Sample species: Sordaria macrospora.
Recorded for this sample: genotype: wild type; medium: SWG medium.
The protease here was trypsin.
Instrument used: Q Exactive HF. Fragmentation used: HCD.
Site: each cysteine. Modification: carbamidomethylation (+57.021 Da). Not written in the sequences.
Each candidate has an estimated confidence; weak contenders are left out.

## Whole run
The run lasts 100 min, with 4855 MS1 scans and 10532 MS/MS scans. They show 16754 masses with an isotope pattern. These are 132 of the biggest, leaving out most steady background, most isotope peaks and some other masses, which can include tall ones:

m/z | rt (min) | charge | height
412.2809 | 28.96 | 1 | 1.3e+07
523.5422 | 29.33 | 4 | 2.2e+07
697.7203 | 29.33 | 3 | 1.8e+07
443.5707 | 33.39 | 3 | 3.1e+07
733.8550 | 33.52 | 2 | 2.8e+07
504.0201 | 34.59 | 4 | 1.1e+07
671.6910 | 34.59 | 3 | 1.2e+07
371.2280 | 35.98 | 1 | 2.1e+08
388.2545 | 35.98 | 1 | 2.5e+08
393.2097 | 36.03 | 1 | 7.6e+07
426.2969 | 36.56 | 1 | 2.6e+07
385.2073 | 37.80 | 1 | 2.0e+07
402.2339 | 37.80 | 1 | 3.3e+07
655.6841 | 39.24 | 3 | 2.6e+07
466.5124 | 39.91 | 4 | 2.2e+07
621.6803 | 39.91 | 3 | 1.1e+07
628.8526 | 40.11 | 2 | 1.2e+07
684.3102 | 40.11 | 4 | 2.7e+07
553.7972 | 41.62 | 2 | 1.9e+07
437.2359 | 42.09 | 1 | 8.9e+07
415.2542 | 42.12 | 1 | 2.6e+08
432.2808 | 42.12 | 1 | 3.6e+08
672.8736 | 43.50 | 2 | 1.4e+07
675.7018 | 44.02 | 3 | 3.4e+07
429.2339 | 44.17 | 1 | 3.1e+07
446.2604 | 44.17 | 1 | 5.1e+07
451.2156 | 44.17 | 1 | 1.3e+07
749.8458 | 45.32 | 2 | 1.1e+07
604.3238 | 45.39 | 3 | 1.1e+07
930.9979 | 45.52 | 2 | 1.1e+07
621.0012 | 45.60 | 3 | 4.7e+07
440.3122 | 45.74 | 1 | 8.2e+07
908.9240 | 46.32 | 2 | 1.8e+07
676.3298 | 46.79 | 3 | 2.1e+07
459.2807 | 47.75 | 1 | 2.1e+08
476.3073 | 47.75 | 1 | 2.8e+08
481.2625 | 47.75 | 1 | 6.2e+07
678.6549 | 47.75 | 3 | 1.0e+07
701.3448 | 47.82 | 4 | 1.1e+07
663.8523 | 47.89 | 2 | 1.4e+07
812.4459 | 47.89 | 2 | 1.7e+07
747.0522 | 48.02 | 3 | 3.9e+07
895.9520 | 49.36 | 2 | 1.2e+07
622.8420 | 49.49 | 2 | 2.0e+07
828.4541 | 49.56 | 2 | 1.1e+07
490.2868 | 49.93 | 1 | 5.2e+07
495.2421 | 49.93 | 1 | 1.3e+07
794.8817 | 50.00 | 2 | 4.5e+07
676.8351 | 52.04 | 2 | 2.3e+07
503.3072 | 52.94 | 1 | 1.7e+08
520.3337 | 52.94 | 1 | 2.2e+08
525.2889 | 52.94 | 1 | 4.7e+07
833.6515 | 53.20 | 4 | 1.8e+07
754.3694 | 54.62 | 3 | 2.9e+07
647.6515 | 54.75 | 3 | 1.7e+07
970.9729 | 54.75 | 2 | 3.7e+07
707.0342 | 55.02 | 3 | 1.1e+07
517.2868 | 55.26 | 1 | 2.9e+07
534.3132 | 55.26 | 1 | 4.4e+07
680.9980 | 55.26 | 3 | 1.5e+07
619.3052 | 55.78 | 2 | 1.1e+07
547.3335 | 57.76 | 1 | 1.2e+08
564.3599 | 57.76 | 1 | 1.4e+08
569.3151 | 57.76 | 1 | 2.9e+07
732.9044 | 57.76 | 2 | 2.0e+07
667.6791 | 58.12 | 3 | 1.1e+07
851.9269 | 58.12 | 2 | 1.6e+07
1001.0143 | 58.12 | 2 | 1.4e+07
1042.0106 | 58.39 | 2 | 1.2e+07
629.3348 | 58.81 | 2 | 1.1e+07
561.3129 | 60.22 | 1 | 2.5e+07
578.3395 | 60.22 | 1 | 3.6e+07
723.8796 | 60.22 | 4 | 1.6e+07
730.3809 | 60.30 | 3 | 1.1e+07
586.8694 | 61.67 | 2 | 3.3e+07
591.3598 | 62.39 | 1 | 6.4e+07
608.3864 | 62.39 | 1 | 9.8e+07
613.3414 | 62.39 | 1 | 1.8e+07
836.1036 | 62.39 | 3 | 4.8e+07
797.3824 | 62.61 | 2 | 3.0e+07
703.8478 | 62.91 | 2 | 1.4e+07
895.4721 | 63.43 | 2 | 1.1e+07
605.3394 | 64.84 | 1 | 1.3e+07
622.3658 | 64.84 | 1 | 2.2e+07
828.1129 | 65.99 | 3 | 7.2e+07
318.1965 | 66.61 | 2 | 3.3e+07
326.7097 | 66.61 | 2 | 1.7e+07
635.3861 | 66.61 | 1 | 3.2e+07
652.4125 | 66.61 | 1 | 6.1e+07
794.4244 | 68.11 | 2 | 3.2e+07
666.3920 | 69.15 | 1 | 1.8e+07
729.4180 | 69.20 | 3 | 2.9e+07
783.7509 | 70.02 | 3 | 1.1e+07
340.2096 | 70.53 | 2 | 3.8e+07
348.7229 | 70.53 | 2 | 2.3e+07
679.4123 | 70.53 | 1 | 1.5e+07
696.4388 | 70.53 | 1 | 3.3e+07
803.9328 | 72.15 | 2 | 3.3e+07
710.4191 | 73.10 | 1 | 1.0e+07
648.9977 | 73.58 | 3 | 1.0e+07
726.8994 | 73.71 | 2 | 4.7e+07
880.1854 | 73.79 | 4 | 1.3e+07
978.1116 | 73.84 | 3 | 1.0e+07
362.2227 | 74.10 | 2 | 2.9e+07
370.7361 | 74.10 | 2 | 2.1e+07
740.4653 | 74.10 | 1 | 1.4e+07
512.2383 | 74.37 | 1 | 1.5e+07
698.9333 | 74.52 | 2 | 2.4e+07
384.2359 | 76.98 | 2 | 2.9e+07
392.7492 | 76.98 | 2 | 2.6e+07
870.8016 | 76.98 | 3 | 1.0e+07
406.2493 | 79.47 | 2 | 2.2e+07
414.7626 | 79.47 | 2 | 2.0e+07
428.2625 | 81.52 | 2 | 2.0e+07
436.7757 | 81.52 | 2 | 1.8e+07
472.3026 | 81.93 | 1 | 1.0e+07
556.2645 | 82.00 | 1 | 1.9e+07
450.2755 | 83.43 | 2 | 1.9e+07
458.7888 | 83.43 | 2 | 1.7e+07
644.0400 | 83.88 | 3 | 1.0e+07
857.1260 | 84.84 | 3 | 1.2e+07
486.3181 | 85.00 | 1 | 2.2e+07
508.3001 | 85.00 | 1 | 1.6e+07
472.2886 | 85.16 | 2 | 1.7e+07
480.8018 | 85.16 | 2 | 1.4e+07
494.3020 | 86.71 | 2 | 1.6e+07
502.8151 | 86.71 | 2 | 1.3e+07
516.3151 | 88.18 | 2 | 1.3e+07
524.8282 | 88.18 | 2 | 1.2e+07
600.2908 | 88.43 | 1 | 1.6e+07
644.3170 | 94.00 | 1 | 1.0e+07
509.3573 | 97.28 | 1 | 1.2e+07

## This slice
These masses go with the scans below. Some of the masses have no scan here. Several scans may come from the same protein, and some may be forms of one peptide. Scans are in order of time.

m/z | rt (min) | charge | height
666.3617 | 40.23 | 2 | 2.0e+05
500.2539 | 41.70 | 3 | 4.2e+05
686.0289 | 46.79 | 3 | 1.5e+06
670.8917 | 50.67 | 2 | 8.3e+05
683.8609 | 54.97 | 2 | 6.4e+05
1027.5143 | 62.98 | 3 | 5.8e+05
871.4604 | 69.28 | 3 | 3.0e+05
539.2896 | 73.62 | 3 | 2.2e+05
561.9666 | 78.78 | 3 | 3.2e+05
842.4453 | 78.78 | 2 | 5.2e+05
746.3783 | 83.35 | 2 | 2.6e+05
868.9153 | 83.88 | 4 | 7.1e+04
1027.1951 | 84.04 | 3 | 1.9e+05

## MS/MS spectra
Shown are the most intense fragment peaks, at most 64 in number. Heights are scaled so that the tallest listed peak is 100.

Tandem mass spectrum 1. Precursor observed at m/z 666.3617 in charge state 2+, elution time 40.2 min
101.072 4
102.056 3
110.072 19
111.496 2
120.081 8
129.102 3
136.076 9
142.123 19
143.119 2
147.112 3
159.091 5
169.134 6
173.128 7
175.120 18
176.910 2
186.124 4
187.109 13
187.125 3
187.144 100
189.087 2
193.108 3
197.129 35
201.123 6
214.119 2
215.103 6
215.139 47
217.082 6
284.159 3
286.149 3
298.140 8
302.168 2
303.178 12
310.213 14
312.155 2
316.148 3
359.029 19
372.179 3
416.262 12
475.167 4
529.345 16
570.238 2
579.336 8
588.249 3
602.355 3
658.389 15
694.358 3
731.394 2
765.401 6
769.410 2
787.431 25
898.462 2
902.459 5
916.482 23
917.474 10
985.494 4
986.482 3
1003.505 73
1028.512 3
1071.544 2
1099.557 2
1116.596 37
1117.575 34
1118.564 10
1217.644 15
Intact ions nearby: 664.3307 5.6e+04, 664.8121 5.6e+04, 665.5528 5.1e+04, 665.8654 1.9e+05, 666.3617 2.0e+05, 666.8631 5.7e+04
Fragment annotation:
101.072: immonium Q
102.056: immonium E
173.128: int(LS-28)
175.120: y1
187.144: a2
189.087: int(SE-28)
197.129: b2-18
201.123: int(LS)
215.139: b2
217.082: int(SE)
286.149: y2-17
303.178: y2
310.213: b3-18
372.179: int(EEL)
416.262: y3
475.167: int(SEEE)
529.345: y4
658.389: y5
787.431: y6
898.462: y7-18
916.482: y7
985.494: y8-18
986.482: y8-17
1003.505: y8
1099.557: y9-17
1116.596: y9
1217.644: y10
Shortlist:
1. ITLSEEELIQR via the M+1 peak	near certain
From: Importin N-terminal domain-containing protein (SMACR_00993, A0A8S8ZHG6)

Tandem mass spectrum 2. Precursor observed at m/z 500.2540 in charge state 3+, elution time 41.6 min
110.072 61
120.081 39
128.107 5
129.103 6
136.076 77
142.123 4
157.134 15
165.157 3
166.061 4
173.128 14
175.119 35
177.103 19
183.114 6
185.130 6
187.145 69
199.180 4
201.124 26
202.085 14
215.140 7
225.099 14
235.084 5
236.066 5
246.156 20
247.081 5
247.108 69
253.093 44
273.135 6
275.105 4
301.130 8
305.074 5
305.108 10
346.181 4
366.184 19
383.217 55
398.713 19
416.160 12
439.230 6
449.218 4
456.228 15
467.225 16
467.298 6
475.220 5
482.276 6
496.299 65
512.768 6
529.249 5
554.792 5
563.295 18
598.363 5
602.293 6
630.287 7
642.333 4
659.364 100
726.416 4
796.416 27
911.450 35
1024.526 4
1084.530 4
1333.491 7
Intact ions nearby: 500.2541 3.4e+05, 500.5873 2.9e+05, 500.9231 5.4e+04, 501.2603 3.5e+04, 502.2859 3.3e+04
Fragment annotation:
110.072: immonium H
136.076: immonium Y
173.128: int(VT-28)
175.119: y1
183.114: int(VT-18)
187.145: int(TL-28)
201.124: int(VT)
215.140: int(TL)
225.099: int(DH-28)
246.156: y2
247.108: a2
253.093: int(DH)
273.135: int(HY-28)
275.105: b2
301.130: int(HY)
346.181: a3
366.184: y3-17
383.217: y3
398.713: y6^2
416.160: int(DHY)
456.228: y7^2
467.225: int(TLDH)
475.220: b4
496.299: y4
512.768: y8^2
563.295: y9^2
642.333: y5-17
659.364: y5
796.416: y6
911.450: y7
1024.526: y8
Shortlist:
1. (-17.03)-QYVTLDHYIHAR	near certain
From: Importin N-terminal domain-containing protein (SMACR_00993, A0A8S8ZHG6)

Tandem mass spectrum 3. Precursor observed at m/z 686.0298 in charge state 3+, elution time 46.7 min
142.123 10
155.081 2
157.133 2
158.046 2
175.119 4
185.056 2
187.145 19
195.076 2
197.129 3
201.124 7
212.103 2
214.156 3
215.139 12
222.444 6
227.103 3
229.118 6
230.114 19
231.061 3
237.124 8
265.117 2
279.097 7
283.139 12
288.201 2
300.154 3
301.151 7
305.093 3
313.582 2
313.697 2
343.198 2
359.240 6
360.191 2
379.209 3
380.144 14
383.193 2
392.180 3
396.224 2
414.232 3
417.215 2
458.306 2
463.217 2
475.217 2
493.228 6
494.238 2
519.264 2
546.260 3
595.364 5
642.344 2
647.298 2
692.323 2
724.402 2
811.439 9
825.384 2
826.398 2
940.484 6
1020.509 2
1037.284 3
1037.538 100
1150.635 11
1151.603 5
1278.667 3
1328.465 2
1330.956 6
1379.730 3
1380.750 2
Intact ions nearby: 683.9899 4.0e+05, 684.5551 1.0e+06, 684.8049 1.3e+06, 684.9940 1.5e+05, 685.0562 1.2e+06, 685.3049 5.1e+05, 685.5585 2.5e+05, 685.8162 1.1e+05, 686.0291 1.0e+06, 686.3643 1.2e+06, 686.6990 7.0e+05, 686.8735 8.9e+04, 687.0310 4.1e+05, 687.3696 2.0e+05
Fragment annotation:
175.119: y1
187.145: a2
197.129: b2-18
201.124: int(DL-28)
212.103: int(TQ-18)
215.139: b2
227.103: int(PE)
229.118: int(DL)
230.114: int(TQ)
237.124: int(TY-28)
265.117: int(TY)
279.097: int(YD)
283.139: int(ATQ-18)
288.201: y2
300.154: int(DLA)
301.151: int(ATQ)
343.198: int(TQI)
359.240: y3
360.191: b3-18
380.144: int(TYD)
392.180: int(YDL)
414.232: int(LATQ)
458.306: y4
463.217: int(YDLA)
475.217: b4-18
493.228: b4
519.264: y9^2
595.364: y5
724.402: y6
811.439: y7
940.484: y8
1020.509: y9-17
1037.538: y9
1150.635: y10
1278.667: y11
1379.730: y12
Shortlist:
1. ITYDLATQIPESEHVALR	near certain
From: Importin N-terminal domain-containing protein (SMACR_00993, A0A8S8ZHG6)

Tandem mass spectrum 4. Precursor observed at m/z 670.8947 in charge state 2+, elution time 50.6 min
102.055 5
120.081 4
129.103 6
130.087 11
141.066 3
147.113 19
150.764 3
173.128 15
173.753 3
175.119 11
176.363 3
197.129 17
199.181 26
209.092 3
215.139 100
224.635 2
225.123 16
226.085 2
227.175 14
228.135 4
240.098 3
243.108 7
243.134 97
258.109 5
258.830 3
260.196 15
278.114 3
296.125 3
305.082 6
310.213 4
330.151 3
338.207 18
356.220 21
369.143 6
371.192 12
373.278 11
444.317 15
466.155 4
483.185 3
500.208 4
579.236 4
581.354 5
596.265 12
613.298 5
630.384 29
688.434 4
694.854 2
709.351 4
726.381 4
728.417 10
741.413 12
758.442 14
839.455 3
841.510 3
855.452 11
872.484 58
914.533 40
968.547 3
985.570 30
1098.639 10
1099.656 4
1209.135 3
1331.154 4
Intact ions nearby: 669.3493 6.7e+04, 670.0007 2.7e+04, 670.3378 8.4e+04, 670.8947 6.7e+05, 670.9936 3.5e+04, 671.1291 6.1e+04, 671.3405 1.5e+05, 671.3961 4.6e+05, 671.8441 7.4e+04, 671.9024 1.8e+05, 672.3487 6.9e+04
Fragment annotation:
102.055: a1
129.103: y1-18
130.087: y1-17
147.113: y1
199.181: int(LL-28)
215.139: a2
225.123: b2-18
227.175: int(LL)
228.135: int(LN)
240.098: int(GEA-18)
243.108: int(NQ)
243.134: b2
258.109: int(GEA)
260.196: y2
338.207: b3-18
356.220: b3
371.192: int(GEAL)
373.278: y3
444.317: y4
630.384: y6
741.413: y7-17
758.442: y7
855.452: y8-17
872.484: y8
968.547: y9-17
985.570: y9
1098.639: y10
Shortlist:
1. ELLLNQGEALIK	near certain
From: Importin N-terminal domain-containing protein (SMACR_00993, A0A8S8ZHG6)

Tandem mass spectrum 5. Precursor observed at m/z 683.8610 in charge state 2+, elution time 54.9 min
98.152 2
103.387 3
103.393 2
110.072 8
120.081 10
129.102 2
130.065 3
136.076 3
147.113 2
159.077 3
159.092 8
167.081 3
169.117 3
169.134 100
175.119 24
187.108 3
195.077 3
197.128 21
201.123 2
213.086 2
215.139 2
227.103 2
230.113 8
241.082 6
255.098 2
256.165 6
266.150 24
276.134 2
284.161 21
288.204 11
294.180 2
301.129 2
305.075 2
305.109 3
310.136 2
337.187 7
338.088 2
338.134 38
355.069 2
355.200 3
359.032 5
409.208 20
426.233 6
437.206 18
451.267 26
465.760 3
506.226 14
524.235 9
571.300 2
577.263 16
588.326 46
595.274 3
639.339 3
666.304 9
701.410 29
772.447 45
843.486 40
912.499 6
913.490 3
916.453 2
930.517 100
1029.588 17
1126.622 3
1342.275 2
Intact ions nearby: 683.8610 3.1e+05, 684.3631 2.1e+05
Fragment annotation:
110.072: immonium H
136.076: immonium Y
159.077: int(SA)
169.134: int(PV-28)
175.119: y1
187.108: int(VS)
197.128: int(PV)
213.086: a2
227.103: int(EP)
230.113: int(SAA)
241.082: b2
256.165: int(AAL)
266.150: int(PVS-18)
284.161: int(PVS)
288.204: y2
301.129: int(HY)
310.136: a3
338.134: b3
355.200: int(PVSA)
409.208: a4
426.233: int(PVSAA)
437.206: b4
451.267: y3
465.760: y8^2
506.226: b5-18
524.235: b5
571.300: y4-17
577.263: b6-18
588.326: y4
595.274: b6
666.304: b7
701.410: y5
772.447: y6
843.486: y7
912.499: y8-18
913.490: y8-17
916.453: b9
930.517: y8
1029.588: y9
Shortlist:
1. (-17.03)-QEPVSAALHYLR	near certain
From: Importin N-terminal domain-containing protein (SMACR_00993, A0A8S8ZHG6)

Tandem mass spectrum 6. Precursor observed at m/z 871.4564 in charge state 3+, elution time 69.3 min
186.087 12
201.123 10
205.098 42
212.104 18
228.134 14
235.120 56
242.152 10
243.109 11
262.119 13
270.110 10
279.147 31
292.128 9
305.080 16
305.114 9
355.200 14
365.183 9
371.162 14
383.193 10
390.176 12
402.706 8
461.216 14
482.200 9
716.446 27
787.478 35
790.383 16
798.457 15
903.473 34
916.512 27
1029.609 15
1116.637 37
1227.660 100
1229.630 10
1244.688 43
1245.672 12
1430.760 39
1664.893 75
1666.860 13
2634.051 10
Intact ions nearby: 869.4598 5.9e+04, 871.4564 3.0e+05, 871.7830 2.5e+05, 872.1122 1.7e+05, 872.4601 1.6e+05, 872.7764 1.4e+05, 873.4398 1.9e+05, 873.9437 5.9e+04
Fragment annotation:
186.087: int(GQ)
201.123: int(SL)
205.098: b2
235.120: int(PH)
243.109: int(GGQ)
262.119: b3
355.200: int(SAVP)
390.176: b4
461.216: b5
716.446: y6
787.478: y7
916.512: y8
1029.609: y9
1116.637: y10
1227.660: y11-17
1244.688: y11
1430.760: y12
1664.893: y14
Shortlist:
1. FGGQATESAVPHWQSLEAPLFALR	very likely
From: Importin N-terminal domain-containing protein (SMACR_00993, A0A8S8ZHG6)

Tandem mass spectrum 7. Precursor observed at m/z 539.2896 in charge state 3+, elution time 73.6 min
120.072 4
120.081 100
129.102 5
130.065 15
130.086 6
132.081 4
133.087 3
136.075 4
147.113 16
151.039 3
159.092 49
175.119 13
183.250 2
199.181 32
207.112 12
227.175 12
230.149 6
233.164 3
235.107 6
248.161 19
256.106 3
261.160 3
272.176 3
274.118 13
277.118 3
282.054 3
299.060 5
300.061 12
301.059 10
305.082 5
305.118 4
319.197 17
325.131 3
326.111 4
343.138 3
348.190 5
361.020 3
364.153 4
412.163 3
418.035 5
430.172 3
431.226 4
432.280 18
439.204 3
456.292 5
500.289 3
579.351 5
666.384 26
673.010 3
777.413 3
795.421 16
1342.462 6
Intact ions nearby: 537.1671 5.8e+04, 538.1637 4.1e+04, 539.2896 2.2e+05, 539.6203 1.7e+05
Fragment annotation:
120.081: immonium F
129.102: y1-18
130.086: y1-17
147.113: y1
159.092: immonium W
199.181: a2
207.112: int(SF-28)
227.175: b2
230.149: y2-18
233.164: int(FL-28)
235.107: int(SF)
248.161: y2
256.106: int(WS-18)
261.160: int(FL)
274.118: int(WS)
277.118: int(FE)
319.197: y3
348.190: int(SFL)
364.153: int(SFE)
432.280: y4
500.289: b4
579.351: y5
666.384: y6
777.413: y7-18
795.421: y7
Shortlist:
1. LIWSSSFESFLATK	very likely
From: Uncharacterized protein (SMACR_05101, A0A8S8ZVL0)

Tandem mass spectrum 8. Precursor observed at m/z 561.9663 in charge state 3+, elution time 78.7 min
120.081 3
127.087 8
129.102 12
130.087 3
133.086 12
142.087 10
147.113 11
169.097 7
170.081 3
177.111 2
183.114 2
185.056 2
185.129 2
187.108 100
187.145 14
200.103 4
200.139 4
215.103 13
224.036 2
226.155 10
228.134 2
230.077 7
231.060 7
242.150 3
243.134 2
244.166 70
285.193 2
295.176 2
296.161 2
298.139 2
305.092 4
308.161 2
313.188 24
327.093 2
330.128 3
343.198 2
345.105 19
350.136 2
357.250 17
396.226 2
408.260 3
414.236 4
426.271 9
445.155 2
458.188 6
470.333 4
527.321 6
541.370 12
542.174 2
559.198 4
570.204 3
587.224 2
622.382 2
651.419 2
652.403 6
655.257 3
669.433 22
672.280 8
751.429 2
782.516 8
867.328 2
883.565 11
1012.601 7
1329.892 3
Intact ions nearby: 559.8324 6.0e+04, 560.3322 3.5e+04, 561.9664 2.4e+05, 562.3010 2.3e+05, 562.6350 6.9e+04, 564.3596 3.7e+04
Fragment annotation:
129.102: y1-18
130.087: y1-17
147.113: y1
185.129: int(AL)
187.108: a2
200.103: int(QA)
200.139: int(NL-28)
215.103: b2
226.155: y2-18
228.134: int(NL)
230.077: int(DN)
231.060: int(DD)
242.150: int(IQ)
243.134: int(LE)
244.166: y2
313.188: int(IQA)
330.128: b3
343.198: int(TIQ)
345.105: int(DDN)
357.250: y3
414.236: int(TIQA)
426.271: int(IQAL)
445.155: b4
458.188: int(DDNL)
470.333: y4
541.370: y5
542.174: b5-17
559.198: b5
652.403: y6-17
655.257: b6-17
669.433: y6
672.280: b6
782.516: y7
883.565: y8
1012.601: y9
Shortlist:
1. DVDDNLETIQALLPK	near certain
From: Importin N-terminal domain-containing protein (SMACR_00993, A0A8S8ZHG6)

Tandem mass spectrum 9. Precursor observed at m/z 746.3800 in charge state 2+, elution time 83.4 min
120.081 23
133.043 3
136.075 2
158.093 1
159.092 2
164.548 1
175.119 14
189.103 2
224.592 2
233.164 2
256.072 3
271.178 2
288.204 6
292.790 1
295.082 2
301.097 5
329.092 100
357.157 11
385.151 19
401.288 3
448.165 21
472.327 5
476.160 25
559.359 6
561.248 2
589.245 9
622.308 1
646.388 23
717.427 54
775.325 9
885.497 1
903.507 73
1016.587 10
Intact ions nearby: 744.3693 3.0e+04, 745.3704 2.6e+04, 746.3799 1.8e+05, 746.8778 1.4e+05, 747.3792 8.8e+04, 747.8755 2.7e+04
Fragment annotation:
120.081: immonium F
133.043: immonium C(cam)
158.093: y1-17
159.092: immonium W
175.119: y1
271.178: y2-17
288.204: y2
301.097: a3
329.092: b3
401.288: y3
448.165: a4
472.327: y4
476.160: b4
559.359: y5
561.248: a5
589.245: b5
646.388: y6
717.427: y7
775.325: b6
885.497: y8-18
903.507: y8
1016.587: y9
Shortlist:
1. (-17.03)-QGCFLWASSAILR	near certain
From: Importin N-terminal domain-containing protein (SMACR_00993, A0A8S8ZHG6)

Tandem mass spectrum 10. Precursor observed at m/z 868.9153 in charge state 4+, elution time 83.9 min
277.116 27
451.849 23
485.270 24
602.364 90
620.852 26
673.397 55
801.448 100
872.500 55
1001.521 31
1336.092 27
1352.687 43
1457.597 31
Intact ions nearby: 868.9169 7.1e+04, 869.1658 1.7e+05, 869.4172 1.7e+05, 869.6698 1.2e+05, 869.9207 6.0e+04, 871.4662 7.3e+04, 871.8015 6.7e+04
Fragment annotation:
277.116: b2
602.364: y5
673.397: y6
801.448: y7
872.500: y8
1001.521: y9
1352.687: y12
Shortlist:
1. EFSEDREHVEDGIVDSIYGFFEAQATNVLR	toss-up
From: Importin N-terminal domain-containing protein (SMACR_00993, A0A8S8ZHG6), if the peptide is right

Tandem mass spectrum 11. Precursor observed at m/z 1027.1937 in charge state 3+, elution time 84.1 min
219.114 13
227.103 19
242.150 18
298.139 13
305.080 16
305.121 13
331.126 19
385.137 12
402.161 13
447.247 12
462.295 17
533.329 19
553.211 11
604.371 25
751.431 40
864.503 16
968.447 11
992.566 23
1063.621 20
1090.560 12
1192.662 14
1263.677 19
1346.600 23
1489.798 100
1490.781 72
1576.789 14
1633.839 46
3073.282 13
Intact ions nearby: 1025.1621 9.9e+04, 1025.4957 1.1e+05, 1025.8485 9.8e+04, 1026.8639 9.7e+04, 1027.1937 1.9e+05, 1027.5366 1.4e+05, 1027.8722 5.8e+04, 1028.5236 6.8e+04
Fragment annotation:
219.114: int(FA)
227.103: int(PE)
242.150: int(LQ)
298.139: int(PEA)
331.126: b3
385.137: b4-17
402.161: b4
462.295: y4
533.329: y5
604.371: y6
751.431: y7
864.503: y8
992.566: y9
1063.621: y10
1192.662: y11
1263.677: y12
1489.798: y14
1633.839: y16
Shortlist:
1. SNEAWTTTISILQGSPEAEAQLFAATTLK via the M+1 peak	very likely
From: Importin N-terminal domain-containing protein (SMACR_00993, A0A8S8ZHG6)

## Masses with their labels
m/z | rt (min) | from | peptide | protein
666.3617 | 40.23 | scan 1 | ITLSEEELIQR via the M+1 peak | Importin N-terminal domain-containing protein (A0A8S8ZHG6)
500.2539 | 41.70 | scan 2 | (-17.03)-QYVTLDHYIHAR | Importin N-terminal domain-containing protein (A0A8S8ZHG6)
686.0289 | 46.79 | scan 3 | ITYDLATQIPESEHVALR | Importin N-terminal domain-containing protein (A0A8S8ZHG6)
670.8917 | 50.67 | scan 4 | ELLLNQGEALIK | Importin N-terminal domain-containing protein (A0A8S8ZHG6)
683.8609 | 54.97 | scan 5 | (-17.03)-QEPVSAALHYLR | Importin N-terminal domain-containing protein (A0A8S8ZHG6)
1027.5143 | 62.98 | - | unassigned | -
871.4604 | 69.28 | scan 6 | FGGQATESAVPHWQSLEAPLFALR | Importin N-terminal domain-containing protein (A0A8S8ZHG6)
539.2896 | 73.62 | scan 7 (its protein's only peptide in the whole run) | LIWSSSFESFLATK | Uncharacterized protein (A0A8S8ZVL0) (rests on one peptide)
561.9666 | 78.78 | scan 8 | DVDDNLETIQALLPK | Importin N-terminal domain-containing protein (A0A8S8ZHG6)
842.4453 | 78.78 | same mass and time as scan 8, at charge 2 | DVDDNLETIQALLPK | Importin N-terminal domain-containing protein (A0A8S8ZHG6)
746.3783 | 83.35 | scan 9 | (-17.03)-QGCFLWASSAILR | Importin N-terminal domain-containing protein (A0A8S8ZHG6)
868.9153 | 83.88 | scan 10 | EFSEDREHVEDGIVDSIYGFFEAQATNVLR (uncertain) | Importin N-terminal domain-containing protein (A0A8S8ZHG6), if the peptide is right
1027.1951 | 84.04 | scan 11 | SNEAWTTTISILQGSPEAEAQLFAATTLK via the M+1 peak | Importin N-terminal domain-containing protein (A0A8S8ZHG6)

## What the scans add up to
- Scans 1, 2, 3, 4, 5, 6, 8, 9 and 11: 9 peptides of Importin N-terminal domain-containing protein (SMACR_00993, A0A8S8ZHG6). These scans cover residues 43-71, 74-91, 164-174, 257-271, 348-359, 439-462, 714-726, 810-821 and 851-862 of its 972 residues. Scan 10 may belong here too.